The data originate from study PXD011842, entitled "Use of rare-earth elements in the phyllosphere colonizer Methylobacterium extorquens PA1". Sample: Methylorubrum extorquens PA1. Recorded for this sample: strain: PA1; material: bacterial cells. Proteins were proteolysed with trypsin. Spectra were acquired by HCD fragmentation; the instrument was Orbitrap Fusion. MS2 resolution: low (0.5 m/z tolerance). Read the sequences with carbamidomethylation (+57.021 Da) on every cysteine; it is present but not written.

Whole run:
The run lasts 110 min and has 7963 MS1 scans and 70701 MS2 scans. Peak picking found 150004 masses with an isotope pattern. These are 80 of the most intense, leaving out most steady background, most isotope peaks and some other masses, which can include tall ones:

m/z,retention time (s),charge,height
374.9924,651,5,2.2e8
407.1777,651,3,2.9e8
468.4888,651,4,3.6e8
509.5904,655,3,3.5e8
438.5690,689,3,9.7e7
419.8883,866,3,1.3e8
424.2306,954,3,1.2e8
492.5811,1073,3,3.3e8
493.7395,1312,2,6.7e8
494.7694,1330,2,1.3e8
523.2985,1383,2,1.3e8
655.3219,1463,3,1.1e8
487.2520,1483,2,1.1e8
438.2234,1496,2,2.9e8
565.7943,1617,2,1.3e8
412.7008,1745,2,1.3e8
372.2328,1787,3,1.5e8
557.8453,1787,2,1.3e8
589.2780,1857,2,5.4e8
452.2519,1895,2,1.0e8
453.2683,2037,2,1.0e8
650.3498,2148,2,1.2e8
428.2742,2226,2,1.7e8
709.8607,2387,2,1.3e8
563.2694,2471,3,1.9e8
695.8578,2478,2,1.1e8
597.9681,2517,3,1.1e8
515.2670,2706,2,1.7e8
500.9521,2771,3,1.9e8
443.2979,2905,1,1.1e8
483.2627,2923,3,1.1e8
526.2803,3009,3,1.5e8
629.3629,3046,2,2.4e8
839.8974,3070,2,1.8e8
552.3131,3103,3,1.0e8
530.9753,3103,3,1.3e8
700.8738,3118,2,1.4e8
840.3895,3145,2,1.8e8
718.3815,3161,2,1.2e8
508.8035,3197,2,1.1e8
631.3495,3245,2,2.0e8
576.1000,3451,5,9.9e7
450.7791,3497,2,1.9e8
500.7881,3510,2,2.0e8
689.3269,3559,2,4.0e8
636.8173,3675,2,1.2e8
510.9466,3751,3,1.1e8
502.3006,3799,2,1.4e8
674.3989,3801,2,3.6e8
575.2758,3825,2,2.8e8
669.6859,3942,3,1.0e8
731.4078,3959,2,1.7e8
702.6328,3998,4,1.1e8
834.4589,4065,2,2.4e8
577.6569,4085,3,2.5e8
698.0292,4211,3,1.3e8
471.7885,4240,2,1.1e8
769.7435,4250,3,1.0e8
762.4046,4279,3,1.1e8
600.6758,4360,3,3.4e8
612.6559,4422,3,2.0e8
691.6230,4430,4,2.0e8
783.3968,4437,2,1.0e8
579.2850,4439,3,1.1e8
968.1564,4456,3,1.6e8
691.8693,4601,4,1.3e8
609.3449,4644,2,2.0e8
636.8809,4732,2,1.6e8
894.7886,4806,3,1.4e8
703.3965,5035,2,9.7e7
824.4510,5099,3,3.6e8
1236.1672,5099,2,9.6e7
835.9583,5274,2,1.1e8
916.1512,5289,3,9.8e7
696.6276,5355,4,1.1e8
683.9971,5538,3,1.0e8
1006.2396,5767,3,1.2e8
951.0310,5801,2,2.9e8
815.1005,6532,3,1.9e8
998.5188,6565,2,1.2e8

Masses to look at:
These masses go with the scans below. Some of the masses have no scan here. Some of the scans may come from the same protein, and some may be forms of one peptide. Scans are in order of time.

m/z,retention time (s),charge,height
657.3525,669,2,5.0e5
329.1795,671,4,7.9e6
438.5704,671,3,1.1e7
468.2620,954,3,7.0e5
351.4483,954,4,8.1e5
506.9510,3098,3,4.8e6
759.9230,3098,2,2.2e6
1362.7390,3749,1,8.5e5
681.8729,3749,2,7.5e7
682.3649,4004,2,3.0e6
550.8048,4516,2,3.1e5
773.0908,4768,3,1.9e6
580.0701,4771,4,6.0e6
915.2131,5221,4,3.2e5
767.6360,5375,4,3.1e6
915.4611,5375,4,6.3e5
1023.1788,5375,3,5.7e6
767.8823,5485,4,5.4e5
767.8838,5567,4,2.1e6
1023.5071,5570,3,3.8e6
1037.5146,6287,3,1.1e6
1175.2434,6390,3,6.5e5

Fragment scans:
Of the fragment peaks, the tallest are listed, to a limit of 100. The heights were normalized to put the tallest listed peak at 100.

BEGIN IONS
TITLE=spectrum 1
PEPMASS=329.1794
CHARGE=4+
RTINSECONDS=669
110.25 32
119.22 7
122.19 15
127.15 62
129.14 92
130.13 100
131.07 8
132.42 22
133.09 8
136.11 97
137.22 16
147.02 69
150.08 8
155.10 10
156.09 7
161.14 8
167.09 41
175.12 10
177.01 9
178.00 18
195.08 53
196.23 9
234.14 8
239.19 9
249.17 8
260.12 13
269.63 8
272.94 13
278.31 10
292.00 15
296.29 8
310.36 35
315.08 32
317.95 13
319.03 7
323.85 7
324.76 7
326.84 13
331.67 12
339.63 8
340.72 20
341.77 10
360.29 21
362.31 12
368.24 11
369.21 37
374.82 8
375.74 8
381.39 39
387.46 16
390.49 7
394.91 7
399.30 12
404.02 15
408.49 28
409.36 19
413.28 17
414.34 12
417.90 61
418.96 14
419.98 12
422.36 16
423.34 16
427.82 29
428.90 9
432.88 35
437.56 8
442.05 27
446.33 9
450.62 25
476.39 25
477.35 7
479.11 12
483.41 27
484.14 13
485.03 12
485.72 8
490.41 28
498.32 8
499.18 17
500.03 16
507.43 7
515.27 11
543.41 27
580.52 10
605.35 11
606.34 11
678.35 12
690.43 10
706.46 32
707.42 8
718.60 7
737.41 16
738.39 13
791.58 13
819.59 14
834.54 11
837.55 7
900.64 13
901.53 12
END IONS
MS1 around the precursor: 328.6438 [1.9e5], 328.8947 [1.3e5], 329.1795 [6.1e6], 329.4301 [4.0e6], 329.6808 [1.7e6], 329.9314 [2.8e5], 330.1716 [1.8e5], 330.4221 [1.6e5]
First choice: GPGHTVRGEYLK
How sure: near certain, 99%
Next best: nothing close
Protein: Ketol-acid reductoisomerase (NADP(+)) (ilvC, A9VZF3, Methylorubrum extorquens)
Annotation: 110.25 is immonium H | 127.15 is a2 | 129.14 is y1-18 | 136.11 is immonium Y | 147.02 is y1 | 155.10 is b2 | 175.12 is b4(2+) | 260.12 is y2 | 423.34 is y3 | 432.88 is y7(2+) | 446.33 is b9(2+) | 483.41 is y8(2+) | 580.52 is y10(2+)

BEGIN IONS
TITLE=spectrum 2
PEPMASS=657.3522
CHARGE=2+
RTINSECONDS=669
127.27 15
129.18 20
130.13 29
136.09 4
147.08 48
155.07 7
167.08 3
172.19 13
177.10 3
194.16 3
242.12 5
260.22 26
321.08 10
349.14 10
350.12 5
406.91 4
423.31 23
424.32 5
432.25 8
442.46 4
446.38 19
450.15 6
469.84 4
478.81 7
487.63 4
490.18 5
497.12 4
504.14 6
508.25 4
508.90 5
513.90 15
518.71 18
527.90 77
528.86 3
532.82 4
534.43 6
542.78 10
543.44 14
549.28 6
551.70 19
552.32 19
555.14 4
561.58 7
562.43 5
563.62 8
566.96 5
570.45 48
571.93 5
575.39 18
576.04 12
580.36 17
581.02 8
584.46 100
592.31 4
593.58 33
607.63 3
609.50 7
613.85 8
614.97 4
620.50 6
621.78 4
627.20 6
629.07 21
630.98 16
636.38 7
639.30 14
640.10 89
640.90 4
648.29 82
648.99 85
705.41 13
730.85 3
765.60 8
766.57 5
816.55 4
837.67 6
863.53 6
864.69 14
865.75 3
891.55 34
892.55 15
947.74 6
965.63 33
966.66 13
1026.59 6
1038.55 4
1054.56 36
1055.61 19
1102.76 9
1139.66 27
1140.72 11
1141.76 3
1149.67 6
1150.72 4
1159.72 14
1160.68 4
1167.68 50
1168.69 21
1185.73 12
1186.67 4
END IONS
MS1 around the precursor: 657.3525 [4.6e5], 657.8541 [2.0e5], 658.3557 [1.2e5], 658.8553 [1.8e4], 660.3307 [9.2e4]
The same neutral mass as scan 1, in a different charge state and at about the same time. Recurring here: scan 1's b2, b9(2+), y1, y2, y3 and y10(2+).
First choice: GPGHTVRGEYLK
How sure: near certain, 99%
Next best: nothing close
Protein: Ketol-acid reductoisomerase (NADP(+)) (ilvC, A9VZF3, Methylorubrum extorquens)
Annotation: 127.27 is a2 | 129.18 is y1-18 | 130.13 is y1-17 | 136.09 is immonium Y | 147.08 is y1 | 155.07 is b2 | 194.16 is b3-18 | 260.22 is y2 | 349.14 is b4 | 423.31 is y3 | 424.32 is y3+i | 432.25 is b5-18 | 446.38 is b9(2+) | 527.90 is b10(2+) | 534.43 is y4-18 | 549.28 is b6 | 552.32 is y4 | 580.36 is y10(2+) | 584.46 is b11(2+) | 592.31 is y5-17 | 609.50 is y5 | 629.07 is y11(2+) | 648.29 is precursor-18(2+) | 705.41 is b7 | 765.60 is y6 | 766.57 is y6+i | 863.53 is a9 | 891.55 is b9 | 892.55 is b9+i | 965.63 is y8 | 966.66 is y8+i | 1026.59 is a10 | 1054.56 is b10 | 1055.61 is b10+i | 1102.76 is y9 | 1139.66 is a11 | 1149.67 is b11-18 | 1159.72 is y10 | 1160.68 is y10+i | 1167.68 is b11 | 1168.69 is b11+i

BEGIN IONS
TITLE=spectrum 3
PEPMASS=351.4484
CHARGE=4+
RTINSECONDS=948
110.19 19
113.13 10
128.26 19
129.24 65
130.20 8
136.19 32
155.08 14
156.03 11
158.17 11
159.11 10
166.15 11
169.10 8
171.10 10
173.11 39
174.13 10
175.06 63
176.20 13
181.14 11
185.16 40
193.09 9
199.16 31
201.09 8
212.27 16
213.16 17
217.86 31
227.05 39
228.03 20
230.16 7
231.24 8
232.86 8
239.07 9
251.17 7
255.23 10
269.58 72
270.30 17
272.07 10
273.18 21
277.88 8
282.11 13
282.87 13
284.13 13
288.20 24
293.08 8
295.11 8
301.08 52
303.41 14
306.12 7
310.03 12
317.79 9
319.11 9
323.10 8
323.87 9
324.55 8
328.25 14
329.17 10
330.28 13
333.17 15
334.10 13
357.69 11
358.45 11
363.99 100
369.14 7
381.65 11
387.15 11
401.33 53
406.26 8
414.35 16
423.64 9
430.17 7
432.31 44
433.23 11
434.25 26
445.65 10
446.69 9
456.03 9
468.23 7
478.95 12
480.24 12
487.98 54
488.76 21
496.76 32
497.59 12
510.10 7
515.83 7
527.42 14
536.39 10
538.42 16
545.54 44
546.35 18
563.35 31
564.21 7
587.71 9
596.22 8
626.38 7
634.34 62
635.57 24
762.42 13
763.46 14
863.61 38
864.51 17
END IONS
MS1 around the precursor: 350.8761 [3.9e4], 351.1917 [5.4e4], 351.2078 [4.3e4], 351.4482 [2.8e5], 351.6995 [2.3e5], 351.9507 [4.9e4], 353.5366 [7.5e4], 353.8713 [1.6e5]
First choice: IVTPETKAEMKR
How sure: near certain, 99%
Next best: nothing close
Protein: Ketol-acid reductoisomerase (NADP(+)) (ilvC, A9VZF3, Methylorubrum extorquens)
Annotation: 175.06 is y1 | 185.16 is a2 | 213.16 is b2 | 217.86 is y3(2+) | 363.99 is y9(3+) | 381.65 is y6(2+) | 432.31 is y7(2+) | 434.25 is y3 | 496.76 is y8(2+) | 545.54 is y9(2+) | 563.35 is y4 | 564.21 is y4+i | 634.34 is y5 | 762.42 is y6 | 863.61 is y7 | 864.51 is y7+i

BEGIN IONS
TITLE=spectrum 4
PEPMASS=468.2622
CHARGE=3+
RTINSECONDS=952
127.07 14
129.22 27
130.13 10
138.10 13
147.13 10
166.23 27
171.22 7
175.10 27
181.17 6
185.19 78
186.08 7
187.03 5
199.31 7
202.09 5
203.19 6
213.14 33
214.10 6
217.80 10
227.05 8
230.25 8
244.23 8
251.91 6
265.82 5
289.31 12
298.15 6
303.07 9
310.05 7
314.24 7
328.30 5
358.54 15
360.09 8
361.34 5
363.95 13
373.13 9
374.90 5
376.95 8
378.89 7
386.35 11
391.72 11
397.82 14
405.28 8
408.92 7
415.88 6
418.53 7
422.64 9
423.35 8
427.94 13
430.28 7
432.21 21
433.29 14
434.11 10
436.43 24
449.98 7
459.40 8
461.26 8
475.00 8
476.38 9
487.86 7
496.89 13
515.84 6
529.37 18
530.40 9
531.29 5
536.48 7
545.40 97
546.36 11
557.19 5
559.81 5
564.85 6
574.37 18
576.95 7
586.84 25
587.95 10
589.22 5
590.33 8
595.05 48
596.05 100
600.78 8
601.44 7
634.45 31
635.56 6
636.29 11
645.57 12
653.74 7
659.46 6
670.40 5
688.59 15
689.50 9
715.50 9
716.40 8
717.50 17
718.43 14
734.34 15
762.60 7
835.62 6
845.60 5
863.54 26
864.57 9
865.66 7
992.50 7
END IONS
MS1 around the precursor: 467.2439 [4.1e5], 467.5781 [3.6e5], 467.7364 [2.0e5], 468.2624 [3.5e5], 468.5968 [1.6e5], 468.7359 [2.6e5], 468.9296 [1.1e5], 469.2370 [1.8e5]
The same neutral mass as scan 3, at another charge and at about the same time. Shared peaks include scan 3's y1, y3(2+), y5, y6, y7, y7(2+), y8(2+) and y9(2+).
First choice: IVTPETKAEMKR
How sure: near certain, 99%
Next best: nothing close
Protein: Ketol-acid reductoisomerase (NADP(+)) (ilvC, A9VZF3, Methylorubrum extorquens)
Annotation: 175.10 is y1 | 185.19 is a2 | 213.14 is b2 | 217.80 is y3(2+) | 303.07 is y2 | 314.24 is b3 | 397.82 is y10(3+) | 432.21 is y7(2+) | 476.38 is b9-18(2+) | 496.89 is y8(2+) | 545.40 is y9(2+) | 596.05 is y10(2+) | 634.45 is y5 | 635.56 is y5+i | 645.57 is y11(2+) | 762.60 is y6 | 863.54 is y7 | 864.57 is y7+i | 992.50 is y8

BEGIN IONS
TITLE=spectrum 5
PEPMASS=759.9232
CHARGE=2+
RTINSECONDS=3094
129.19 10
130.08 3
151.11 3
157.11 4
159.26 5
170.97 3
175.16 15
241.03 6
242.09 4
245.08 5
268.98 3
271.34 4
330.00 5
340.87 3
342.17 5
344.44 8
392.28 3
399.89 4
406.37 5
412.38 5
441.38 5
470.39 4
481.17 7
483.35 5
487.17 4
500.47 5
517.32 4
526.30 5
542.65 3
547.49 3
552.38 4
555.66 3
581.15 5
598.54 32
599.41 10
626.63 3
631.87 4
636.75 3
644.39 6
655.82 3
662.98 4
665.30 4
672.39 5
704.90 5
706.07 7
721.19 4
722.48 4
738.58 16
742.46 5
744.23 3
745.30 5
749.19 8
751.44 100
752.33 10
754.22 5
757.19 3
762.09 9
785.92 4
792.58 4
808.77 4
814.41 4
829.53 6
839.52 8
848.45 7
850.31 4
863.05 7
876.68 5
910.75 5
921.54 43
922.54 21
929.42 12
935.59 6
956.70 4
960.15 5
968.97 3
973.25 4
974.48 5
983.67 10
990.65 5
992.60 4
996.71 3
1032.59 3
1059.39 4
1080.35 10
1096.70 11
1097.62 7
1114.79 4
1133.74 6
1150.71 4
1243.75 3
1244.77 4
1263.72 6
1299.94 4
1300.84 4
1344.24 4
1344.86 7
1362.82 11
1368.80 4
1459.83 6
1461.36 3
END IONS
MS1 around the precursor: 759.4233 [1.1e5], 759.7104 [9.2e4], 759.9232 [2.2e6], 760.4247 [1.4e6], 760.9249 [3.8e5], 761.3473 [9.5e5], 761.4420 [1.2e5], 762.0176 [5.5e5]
First choice: RVLNDIQSGIFTR
How sure: near certain, 99%
Next best: nothing close
Protein: Ketol-acid reductoisomerase (NADP(+)) (ilvC, A9VZF3, Methylorubrum extorquens)
Annotation: 129.19 is a1 | 175.16 is y1 | 406.37 is y3-17 | 483.35 is b4 | 598.54 is b5 | 599.41 is b5+i | 839.52 is b7 | 921.54 is y8 | 922.54 is y8+i | 983.67 is b9 | 1096.70 is b10 | 1097.62 is b10+i | 1150.71 is y10 | 1243.75 is b11 | 1263.72 is y11 | 1362.82 is y12

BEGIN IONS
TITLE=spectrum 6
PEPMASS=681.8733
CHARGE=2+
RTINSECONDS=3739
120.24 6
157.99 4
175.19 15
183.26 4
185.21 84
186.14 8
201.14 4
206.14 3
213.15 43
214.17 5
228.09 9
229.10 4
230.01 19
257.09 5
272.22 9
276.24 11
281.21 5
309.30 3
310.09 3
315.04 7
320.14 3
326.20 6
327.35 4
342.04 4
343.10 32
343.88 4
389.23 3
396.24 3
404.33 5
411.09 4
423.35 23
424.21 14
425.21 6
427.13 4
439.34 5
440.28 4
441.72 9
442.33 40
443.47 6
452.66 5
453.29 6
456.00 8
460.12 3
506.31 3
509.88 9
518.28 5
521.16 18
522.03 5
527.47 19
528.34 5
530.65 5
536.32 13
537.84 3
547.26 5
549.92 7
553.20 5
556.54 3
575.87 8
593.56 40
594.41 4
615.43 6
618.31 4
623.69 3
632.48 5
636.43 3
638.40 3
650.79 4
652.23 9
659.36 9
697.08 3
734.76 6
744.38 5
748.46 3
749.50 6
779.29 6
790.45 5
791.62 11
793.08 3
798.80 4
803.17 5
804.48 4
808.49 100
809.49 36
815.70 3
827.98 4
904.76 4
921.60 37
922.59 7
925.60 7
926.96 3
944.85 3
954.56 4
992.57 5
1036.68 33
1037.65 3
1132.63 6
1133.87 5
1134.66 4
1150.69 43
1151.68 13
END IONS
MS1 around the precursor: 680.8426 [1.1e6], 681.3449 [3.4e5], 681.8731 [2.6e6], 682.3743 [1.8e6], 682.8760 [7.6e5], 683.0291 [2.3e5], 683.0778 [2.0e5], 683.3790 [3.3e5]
Relative to scan 5, the neutral mass is about 156.10 Da lighter. The peaks in common include scan 5's y1, y8 and y10. Moved by the same mass: scan 5's b5 to 442.33 (b4 here).
First choice: VLNDIQSGIFTR
How sure: near certain, 99%
Next best: nothing close
Protein: Ketol-acid reductoisomerase (NADP(+)) (ilvC, A9VZF3, Methylorubrum extorquens)
Annotation: 120.24 is immonium F | 175.19 is y1 | 185.21 is a2 | 213.15 is b2 | 276.24 is y2 | 309.30 is b3-18 | 423.35 is y3 | 442.33 is b4 | 443.47 is b4+i | 509.88 is y9-18(2+) | 527.47 is a5 | 536.32 is y4 | 575.87 is y10(2+) | 593.56 is y5 | 594.41 is y5+i | 790.45 is y7-18 | 808.49 is y7 | 809.49 is y7+i | 921.60 is y8 | 1036.68 is y9 | 1037.65 is y9+i | 1132.63 is y10-18 | 1150.69 is y10 | 1151.68 is y10+i

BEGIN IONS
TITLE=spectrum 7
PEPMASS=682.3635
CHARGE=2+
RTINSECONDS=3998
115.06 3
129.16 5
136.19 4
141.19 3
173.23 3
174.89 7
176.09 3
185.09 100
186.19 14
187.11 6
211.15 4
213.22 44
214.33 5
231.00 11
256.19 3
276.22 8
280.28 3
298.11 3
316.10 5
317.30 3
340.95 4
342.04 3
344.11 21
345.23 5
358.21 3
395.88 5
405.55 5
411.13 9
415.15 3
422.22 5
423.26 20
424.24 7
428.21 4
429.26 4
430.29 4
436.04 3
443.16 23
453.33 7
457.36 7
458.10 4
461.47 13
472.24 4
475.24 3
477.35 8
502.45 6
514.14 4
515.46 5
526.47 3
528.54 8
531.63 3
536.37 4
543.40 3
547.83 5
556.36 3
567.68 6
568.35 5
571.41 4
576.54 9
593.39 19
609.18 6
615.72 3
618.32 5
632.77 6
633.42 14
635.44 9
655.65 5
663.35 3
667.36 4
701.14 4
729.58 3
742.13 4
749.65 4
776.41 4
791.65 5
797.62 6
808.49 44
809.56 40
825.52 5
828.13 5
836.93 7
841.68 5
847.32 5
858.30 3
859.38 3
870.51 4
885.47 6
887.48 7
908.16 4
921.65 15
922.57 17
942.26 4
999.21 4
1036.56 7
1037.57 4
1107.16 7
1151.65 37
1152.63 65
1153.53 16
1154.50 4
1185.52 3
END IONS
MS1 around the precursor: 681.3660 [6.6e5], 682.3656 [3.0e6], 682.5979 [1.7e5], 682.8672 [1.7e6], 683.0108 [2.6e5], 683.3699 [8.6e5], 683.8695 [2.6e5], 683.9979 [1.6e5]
Relative to scan 6, the neutral mass is about 0.98 Da heavier. Recurring here: that scan's b2, y2, y3, y4, y5, y7, y8 and y9.
First choice: VLN[+0.9840]DIQSGIFTR
How sure: near certain, 98%
Next best: nothing close
Protein: Ketol-acid reductoisomerase (NADP(+)) (ilvC, A9VZF3, Methylorubrum extorquens)
Annotation: 185.09 is a2 | 213.22 is b2 | 276.22 is y2 | 423.26 is y3 | 424.24 is y3+i | 443.16 is b4 | 461.47 is y8(2+) | 536.37 is y4 | 556.36 is b5 | 576.54 is y10(2+) | 593.39 is y5 | 663.35 is y6-17 | 667.36 is b6-17 | 808.49 is y7 | 921.65 is y8 | 1036.56 is y9 | 1037.57 is y9+i | 1151.65 is y10

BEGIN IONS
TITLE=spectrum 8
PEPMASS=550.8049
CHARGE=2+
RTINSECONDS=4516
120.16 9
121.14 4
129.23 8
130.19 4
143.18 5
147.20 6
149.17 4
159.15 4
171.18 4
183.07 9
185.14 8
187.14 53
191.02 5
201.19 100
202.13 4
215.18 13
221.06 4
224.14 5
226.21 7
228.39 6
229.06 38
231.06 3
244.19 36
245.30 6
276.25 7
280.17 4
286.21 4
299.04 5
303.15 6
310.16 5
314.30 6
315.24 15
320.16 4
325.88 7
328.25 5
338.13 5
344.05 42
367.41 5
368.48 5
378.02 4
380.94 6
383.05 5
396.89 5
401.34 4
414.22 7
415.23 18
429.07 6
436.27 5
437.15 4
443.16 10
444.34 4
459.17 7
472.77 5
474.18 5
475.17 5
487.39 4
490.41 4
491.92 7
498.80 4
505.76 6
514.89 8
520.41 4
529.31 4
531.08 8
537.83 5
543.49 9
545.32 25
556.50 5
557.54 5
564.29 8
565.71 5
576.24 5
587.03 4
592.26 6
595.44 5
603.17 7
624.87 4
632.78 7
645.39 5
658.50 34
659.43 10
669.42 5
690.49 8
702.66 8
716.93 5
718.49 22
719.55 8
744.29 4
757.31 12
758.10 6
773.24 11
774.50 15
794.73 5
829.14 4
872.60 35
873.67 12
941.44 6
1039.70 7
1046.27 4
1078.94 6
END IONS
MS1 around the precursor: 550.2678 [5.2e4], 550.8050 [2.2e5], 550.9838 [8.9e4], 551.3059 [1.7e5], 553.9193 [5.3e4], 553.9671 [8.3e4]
First choice: DLDVLMVAPK
How sure: near certain, 99%
Next best: nothing close
Protein: Ketol-acid reductoisomerase (NADP(+)) (ilvC, A9VZF3, Methylorubrum extorquens)
Annotation: 147.20 is y1 | 201.19 is a2 | 229.06 is b2 | 244.19 is y2 | 315.24 is y3 | 344.05 is b3 | 414.22 is y4 | 415.23 is a4 | 443.16 is b4 | 545.32 is y5 | 658.50 is y6 | 659.43 is y6+i | 669.42 is b6-18 | 757.31 is y7 | 872.60 is y8 | 873.67 is y8+i

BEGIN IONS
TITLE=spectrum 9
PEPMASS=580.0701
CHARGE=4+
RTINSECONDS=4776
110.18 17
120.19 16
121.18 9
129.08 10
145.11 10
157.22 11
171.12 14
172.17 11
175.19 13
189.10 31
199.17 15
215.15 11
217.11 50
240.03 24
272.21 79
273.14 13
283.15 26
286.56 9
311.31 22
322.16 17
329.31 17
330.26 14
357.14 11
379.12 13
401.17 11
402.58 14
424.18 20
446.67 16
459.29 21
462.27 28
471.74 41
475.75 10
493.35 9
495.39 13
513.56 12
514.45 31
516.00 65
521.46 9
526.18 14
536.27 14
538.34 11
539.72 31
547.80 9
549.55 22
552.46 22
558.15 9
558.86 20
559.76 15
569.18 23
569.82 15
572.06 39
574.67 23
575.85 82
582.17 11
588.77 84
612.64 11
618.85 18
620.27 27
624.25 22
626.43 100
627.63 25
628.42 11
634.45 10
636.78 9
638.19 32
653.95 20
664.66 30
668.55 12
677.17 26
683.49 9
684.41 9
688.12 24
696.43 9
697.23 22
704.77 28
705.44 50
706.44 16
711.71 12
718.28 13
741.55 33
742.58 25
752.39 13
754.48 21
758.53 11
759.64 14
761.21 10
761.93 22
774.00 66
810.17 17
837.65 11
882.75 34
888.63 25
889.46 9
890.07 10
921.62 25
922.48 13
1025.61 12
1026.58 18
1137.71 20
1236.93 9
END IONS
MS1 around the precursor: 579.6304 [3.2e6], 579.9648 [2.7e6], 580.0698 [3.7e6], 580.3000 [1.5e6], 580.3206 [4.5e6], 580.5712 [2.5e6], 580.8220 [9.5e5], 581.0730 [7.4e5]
First choice: QGAALLFAHGLNVHFNLIEPR
How sure: near certain, 99%
Next best: nothing close
Protein: Ketol-acid reductoisomerase (NADP(+)) (ilvC, A9VZF3, Methylorubrum extorquens)
Annotation: 110.18 is immonium H | 120.19 is immonium F | 157.22 is y1-18 | 175.19 is y1 | 272.21 is y2 | 513.56 is y8(2+) | 514.45 is y4 | 516.00 is y13(3+) | 575.85 is precursor-18(4+) | 588.77 is y15(3+) or b12-18(2+) | 626.43 is y16(3+) | 638.19 is b13-18(2+) | 683.49 is b7-18 | 741.55 is y6 | 882.75 is y15(2+) | 888.63 is y7 | 889.46 is y7+i | 1025.61 is y8

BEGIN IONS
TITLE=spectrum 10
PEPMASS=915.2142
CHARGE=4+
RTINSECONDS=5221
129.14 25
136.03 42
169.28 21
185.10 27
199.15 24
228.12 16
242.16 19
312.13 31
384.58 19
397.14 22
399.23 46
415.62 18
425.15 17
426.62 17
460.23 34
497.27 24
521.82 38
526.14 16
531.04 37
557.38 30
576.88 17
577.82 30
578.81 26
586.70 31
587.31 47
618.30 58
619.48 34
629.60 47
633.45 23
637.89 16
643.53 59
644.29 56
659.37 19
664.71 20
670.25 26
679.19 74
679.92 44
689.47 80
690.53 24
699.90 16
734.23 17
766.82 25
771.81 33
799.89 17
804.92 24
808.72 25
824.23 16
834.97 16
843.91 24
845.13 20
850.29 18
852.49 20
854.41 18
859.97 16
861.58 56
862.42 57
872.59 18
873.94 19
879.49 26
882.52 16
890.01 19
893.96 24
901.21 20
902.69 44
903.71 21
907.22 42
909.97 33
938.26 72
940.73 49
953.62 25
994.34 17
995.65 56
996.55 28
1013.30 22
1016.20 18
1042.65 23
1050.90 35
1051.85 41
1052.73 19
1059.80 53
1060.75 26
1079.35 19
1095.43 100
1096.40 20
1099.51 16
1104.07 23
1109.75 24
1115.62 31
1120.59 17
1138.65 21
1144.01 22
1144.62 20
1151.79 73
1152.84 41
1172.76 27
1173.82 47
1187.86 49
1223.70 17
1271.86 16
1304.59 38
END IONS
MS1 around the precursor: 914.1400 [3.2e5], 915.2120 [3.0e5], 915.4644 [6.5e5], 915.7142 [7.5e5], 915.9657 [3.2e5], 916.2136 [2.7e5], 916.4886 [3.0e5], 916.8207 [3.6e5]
First choice: GEYLKGGGVPTLIAIAQDASGNAHDLGLSYASANGGGR
How sure: very likely, 90%
Next best: nothing close
Protein: Ketol-acid reductoisomerase (NADP(+)) (ilvC, A9VZF3, Methylorubrum extorquens)
Annotation: 136.03 is immonium Y | 460.23 is y5 | 618.30 is y7 | 643.53 is b13(2+) | 679.19 is b14(2+) | 689.47 is y8 | 690.53 is y8+i | 852.49 is y9 | 861.58 is b9 | 902.69 is y19(2+) | 938.26 is y20(2+) | 995.65 is y21(2+) | 1042.65 is b11-17 | 1059.80 is y22(2+) or b11 | 1095.43 is y23(2+) | 1109.75 is y12 | 1151.79 is y24(2+) | 1172.76 is b12

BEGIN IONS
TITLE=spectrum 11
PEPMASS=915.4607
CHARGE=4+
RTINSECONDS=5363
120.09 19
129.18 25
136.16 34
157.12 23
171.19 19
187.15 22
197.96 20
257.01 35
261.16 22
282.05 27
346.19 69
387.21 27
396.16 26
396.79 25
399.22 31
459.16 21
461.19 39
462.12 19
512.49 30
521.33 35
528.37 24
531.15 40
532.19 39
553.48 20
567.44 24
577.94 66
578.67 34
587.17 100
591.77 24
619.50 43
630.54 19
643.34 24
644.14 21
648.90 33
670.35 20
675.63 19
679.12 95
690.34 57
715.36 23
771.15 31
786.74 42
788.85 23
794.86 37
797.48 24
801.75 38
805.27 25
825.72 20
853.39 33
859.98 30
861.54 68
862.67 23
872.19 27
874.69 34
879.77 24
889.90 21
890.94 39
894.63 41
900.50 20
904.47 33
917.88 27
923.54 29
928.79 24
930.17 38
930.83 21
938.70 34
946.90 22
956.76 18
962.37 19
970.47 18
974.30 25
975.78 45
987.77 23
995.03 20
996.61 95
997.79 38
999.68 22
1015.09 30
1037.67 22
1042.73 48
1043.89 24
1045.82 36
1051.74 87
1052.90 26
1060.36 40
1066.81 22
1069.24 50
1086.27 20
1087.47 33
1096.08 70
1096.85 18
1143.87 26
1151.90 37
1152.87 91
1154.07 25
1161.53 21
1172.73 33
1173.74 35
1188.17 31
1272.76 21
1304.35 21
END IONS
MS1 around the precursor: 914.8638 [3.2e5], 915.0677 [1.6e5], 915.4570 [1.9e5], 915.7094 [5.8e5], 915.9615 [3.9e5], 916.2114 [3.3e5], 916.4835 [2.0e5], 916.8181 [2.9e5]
Relative to scan 10, the neutral mass is about 0.99 Da heavier. Recurring here: that scan's b9, b12, b13(2+), b14(2+), y20(2+) and y24(2+).
First choice: GEYLKGGGVPTLIAIAQDASGNAHDLGLSYASAN[+0.9840]GGGR
How sure: very likely, 90%
Next best: nothing close
Protein: Ketol-acid reductoisomerase (NADP(+)) (ilvC, A9VZF3, Methylorubrum extorquens)
Annotation: 136.16 is immonium Y | 157.12 is y1-18 | 187.15 is b2 | 346.19 is y4 | 461.19 is y5 | 643.34 is b13(2+) | 679.12 is b14(2+) | 690.34 is y8 | 771.15 is b16(2+) | 853.39 is y9 | 861.54 is b9 | 862.67 is b9+i | 938.70 is y20(2+) | 1151.90 is y24(2+) | 1172.73 is b12

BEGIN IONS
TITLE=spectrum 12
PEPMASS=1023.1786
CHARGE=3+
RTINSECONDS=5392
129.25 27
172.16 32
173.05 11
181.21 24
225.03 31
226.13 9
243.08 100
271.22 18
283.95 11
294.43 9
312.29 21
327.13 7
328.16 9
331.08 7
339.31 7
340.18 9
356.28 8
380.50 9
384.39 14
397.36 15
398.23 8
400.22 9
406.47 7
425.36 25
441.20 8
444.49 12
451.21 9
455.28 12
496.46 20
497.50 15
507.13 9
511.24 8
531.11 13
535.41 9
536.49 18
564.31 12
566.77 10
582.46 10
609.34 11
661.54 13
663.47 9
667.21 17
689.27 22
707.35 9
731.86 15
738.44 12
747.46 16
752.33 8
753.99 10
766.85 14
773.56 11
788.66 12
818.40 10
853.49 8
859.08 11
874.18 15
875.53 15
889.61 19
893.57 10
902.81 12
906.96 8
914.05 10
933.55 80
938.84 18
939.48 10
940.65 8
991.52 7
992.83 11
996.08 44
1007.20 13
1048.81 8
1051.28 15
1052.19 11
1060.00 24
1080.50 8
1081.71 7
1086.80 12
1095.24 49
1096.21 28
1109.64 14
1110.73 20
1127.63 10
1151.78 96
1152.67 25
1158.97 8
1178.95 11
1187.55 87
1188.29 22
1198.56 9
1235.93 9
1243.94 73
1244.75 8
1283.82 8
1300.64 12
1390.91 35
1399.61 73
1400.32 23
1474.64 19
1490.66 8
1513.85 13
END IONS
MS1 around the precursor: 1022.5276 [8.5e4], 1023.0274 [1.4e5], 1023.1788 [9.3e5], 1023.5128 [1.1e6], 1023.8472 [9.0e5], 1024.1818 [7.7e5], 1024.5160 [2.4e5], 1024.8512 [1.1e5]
Compared with scan 10, this peptide measures about 590.31 Da lighter. Shared peaks include scan 10's y8, y12, y19(2+), y23(2+) and y24(2+). Moved by the same mass: that scan's b12 to 582.46 (b7 here).
First choice: GGGVPTLIAIAQDASGNAHDLGLSYASANGGGR
How sure: near certain, 99%
Next best: nothing close
Protein: Ketol-acid reductoisomerase (NADP(+)) (ilvC, A9VZF3, Methylorubrum extorquens)
Annotation: 172.16 is b3 | 243.08 is a4 | 271.22 is b4 or y3-18 | 328.16 is y4-18 | 451.21 is b6-18 | 531.11 is y6 | 564.31 is b7-18 | 582.46 is b7 | 689.27 is y8 | 773.56 is y16(2+) | 859.08 is y18(2+) | 902.81 is y19(2+) | 933.55 is y29(3+) | 939.48 is y10 | 1095.24 is y23(2+) | 1109.64 is y12 | 1151.78 is y24(2+) | 1187.55 is y25(2+) | 1243.94 is y26(2+) | 1300.64 is y27(2+) | 1399.61 is y29(2+) | 1474.64 is y15

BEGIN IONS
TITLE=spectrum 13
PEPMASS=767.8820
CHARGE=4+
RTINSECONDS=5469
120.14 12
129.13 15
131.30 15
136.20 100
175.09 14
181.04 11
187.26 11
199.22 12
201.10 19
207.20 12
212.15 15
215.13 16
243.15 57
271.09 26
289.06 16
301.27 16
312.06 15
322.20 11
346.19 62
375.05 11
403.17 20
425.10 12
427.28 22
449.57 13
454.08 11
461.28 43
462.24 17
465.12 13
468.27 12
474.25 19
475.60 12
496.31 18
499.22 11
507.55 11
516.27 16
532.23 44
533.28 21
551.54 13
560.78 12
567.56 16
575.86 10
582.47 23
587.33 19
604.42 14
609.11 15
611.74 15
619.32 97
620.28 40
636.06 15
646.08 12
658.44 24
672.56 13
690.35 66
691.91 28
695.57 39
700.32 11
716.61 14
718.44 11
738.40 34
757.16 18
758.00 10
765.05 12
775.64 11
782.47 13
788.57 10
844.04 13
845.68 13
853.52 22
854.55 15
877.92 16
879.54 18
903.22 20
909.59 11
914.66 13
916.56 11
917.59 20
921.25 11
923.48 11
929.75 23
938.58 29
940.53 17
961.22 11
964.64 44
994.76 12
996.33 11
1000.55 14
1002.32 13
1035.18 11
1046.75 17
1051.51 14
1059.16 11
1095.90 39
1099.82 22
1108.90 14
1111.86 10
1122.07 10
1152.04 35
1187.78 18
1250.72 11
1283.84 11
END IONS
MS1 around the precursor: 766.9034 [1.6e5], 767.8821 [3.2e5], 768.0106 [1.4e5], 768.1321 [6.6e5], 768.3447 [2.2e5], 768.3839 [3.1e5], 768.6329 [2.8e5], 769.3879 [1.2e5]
Relative to scan 12, this peptide measures about 0.98 Da heavier. Shared peaks include that scan's b7, y19(2+), y24(2+) and y25(2+).
First choice: GGGVPTLIAIAQDASGNAHDLGLSYASAN[+0.9840]GGGR
How sure: near certain, 99%
Next best: nothing close
Protein: Ketol-acid reductoisomerase (NADP(+)) (ilvC, A9VZF3, Methylorubrum extorquens)
Annotation: 136.20 is immonium Y | 175.09 is y1 | 215.13 is y2-17 | 271.09 is b4 or y3-18 | 289.06 is y3 | 346.19 is y4 | 461.28 is y5 | 462.24 is y5+i | 532.23 is y6 | 582.47 is b7 | 619.32 is y7 | 620.28 is y7+i | 690.35 is y8 | 695.57 is b8 | 738.40 is y15(2+) or a9 | 853.52 is y9 | 854.55 is y9+i | 879.54 is b10 | 903.22 is y19(2+) | 923.48 is b20(2+) or y10-17 | 938.58 is y20(2+) | 940.53 is y10 | 1095.90 is y23(2+) | 1108.90 is b24(2+) | 1152.04 is y24(2+) | 1187.78 is y25(2+)

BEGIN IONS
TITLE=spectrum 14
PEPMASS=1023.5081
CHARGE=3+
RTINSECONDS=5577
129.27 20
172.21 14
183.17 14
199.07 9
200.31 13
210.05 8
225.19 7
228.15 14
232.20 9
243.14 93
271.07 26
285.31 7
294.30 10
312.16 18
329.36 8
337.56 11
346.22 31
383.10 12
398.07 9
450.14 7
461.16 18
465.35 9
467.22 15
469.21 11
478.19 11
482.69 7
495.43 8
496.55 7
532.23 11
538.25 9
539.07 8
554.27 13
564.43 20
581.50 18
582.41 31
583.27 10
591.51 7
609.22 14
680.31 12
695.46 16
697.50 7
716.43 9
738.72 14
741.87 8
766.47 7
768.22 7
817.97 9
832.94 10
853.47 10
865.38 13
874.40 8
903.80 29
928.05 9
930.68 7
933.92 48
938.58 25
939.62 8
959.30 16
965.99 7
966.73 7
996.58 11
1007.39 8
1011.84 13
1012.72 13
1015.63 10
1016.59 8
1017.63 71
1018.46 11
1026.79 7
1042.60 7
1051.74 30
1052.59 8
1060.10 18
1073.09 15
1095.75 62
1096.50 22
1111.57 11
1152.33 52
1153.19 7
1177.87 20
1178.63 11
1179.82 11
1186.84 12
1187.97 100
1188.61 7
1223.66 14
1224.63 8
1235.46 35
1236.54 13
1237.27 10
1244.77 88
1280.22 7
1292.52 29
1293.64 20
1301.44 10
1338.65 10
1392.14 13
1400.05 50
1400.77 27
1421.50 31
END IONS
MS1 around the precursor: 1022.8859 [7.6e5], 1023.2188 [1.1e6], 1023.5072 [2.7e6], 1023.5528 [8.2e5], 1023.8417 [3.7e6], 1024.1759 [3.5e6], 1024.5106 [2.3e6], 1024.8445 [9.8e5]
Same neutral mass as scan 13, in a different charge state, but 2 min later. Recurring here: that scan's y4, y5, y6, y9, y20(2+), y23(2+), y24(2+) and y25(2+).
First choice: GGGVPTLIAIAQDASGNAHDLGLSYASAN[+0.9840]GGGR
How sure: near certain, 98%
Next best: nothing close
Protein: Ketol-acid reductoisomerase (NADP(+)) (ilvC, A9VZF3, Methylorubrum extorquens)
Annotation: 172.21 is b3 | 232.20 is y2 | 243.14 is a4 | 271.07 is b4 | 346.22 is y4 | 461.16 is y5 | 469.21 is b6 | 532.23 is y6 | 564.43 is b7-18 | 582.41 is b7 | 583.27 is b7+i | 695.46 is b8 | 766.47 is b9 | 853.47 is y9 | 933.92 is y29(3+) | 938.58 is y20(2+) | 966.73 is y30(3+) | 1017.63 is precursor-18(3+) | 1060.10 is y22(2+) | 1095.75 is y23(2+) | 1152.33 is y24(2+) | 1187.97 is y25(2+) | 1223.66 is y13 | 1224.63 is y13+i | 1338.65 is y14 | 1400.05 is y29(2+)

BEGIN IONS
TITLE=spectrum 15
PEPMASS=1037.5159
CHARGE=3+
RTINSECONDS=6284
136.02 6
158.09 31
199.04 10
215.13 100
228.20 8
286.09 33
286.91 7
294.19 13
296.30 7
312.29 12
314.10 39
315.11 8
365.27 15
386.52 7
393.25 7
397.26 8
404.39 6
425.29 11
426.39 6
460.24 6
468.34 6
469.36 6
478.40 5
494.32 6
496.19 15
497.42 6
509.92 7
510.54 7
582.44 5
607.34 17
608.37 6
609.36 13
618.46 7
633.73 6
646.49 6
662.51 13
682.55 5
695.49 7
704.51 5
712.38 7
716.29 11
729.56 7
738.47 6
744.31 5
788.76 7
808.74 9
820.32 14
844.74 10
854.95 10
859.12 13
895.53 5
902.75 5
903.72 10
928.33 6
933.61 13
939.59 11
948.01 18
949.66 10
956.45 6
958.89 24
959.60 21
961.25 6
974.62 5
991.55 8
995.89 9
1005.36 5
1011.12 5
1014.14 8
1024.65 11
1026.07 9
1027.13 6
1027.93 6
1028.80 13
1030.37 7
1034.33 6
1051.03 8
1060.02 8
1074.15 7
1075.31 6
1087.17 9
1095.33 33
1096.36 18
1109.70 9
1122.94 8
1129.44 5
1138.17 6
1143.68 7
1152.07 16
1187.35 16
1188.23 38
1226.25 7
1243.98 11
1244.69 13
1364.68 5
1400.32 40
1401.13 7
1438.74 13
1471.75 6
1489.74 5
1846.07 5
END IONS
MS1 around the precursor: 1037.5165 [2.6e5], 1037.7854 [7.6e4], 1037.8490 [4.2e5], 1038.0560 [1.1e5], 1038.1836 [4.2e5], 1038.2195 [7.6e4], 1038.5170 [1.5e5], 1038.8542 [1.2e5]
First choice: [+43.0058]-GGGVPTLIAIAQDASGNAHDLGLSYASANGGGR
How sure: toss-up, 40%
Next best: nothing close
Protein: Ketol-acid reductoisomerase (NADP(+)) (ilvC, A9VZF3, Methylorubrum extorquens), if the peptide is right
Annotation: 136.02 is immonium Y | 158.09 is b2 | 215.13 is b3 | 286.09 is a4 | 296.30 is b4-18 | 314.10 is b4 | 393.25 is b5-18 | 460.24 is y5 | 494.32 is b6-18 | 607.34 is b7-18 | 608.37 is b7-18+i | 618.46 is y7 | 738.47 is b8 | 859.12 is y18(2+) | 902.75 is y19(2+) | 939.59 is y10 | 995.89 is y21(2+) | 1030.37 is b22(2+) | 1095.33 is y23(2+) | 1109.70 is y12 | 1187.35 is y25(2+) | 1243.98 is y26(2+)

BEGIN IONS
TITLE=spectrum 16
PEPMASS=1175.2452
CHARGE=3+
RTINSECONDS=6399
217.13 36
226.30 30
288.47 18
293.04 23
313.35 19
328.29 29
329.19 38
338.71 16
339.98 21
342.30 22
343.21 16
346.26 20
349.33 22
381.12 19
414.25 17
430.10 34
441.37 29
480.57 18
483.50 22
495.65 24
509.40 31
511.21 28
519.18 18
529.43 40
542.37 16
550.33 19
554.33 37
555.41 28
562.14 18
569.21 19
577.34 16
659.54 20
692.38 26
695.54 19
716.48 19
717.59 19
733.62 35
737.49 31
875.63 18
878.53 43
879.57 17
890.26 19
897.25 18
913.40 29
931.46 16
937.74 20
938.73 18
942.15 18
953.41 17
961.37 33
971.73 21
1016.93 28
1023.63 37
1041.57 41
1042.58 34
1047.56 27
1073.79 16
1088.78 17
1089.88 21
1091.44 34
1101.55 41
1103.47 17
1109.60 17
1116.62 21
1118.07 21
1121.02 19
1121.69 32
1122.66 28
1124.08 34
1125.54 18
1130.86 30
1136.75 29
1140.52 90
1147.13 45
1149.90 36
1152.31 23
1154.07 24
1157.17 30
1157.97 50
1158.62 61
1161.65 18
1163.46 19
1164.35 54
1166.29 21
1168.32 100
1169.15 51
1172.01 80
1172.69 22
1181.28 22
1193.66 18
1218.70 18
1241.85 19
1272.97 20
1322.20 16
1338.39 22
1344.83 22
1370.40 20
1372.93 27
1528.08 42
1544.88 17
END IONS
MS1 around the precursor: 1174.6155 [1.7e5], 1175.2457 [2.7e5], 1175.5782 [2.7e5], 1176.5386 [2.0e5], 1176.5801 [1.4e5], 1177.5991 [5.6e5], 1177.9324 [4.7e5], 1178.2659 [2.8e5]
First choice: LIVDLIYEGGIANMNYSISNTAEYGEYVTGPR via the M+1 peak
How sure: very likely, 90%
Next best: nothing close
Protein: Ketol-acid reductoisomerase (NADP(+)) (ilvC, A9VZF3, Methylorubrum extorquens)
Annotation: 329.19 is y3 | 430.10 is y4 | 441.37 is b4 | 529.43 is y5 | 554.33 is b5 | 692.38 is y6 | 878.53 is y8 | 879.57 is y8+i | 1041.57 is y9 | 1042.58 is y9+i | 1073.79 is b10 | 1091.44 is b20(2+) | 1241.85 is b23(2+) or y11

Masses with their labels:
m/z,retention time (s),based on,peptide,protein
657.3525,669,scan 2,GPGHTVRGEYLK,ilvC
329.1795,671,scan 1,GPGHTVRGEYLK,ilvC
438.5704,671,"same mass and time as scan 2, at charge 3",GPGHTVRGEYLK,ilvC
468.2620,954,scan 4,IVTPETKAEMKR,ilvC
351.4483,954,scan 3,IVTPETKAEMKR,ilvC
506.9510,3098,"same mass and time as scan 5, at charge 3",RVLNDIQSGIFTR,ilvC
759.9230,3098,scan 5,RVLNDIQSGIFTR,ilvC
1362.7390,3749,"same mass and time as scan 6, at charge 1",VLNDIQSGIFTR,ilvC
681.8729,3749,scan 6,VLNDIQSGIFTR,ilvC
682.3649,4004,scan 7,VLN[+0.9840]DIQSGIFTR,ilvC
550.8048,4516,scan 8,DLDVLMVAPK,ilvC
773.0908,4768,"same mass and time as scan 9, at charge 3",QGAALLFAHGLNVHFNLIEPR,ilvC
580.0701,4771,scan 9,QGAALLFAHGLNVHFNLIEPR,ilvC
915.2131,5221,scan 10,GEYLKGGGVPTLIAIAQDASGNAHDLGLSYASANGGGR,ilvC
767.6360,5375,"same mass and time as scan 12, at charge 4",GGGVPTLIAIAQDASGNAHDLGLSYASANGGGR,ilvC
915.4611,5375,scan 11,GEYLKGGGVPTLIAIAQDASGNAHDLGLSYASAN[+0.9840]GGGR,ilvC
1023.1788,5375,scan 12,GGGVPTLIAIAQDASGNAHDLGLSYASANGGGR,ilvC
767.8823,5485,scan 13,GGGVPTLIAIAQDASGNAHDLGLSYASAN[+0.9840]GGGR,ilvC
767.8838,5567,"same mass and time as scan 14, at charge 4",GGGVPTLIAIAQDASGNAHDLGLSYASAN[+0.9840]GGGR,ilvC
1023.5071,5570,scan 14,GGGVPTLIAIAQDASGNAHDLGLSYASAN[+0.9840]GGGR,ilvC
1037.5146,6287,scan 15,[+43.0058]-GGGVPTLIAIAQDASGNAHDLGLSYASANGGGR (only a guess),"ilvC, if the peptide is right"
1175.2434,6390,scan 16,LIVDLIYEGGIANMNYSISNTAEYGEYVTGPR via the M+1 peak,ilvC

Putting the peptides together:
- Scans 1, 2, 3, 4, 5, 6, 7, 8, 9, 10, 11, 12, 13, 14 and 16: 9 peptides of Ketol-acid reductoisomerase (NADP(+)) (ilvC, A9VZF3, Methylorubrum extorquens). These scans cover residues 100-120, 122-176 and 234-289 of its 339 residues. Scan 15 may belong here too.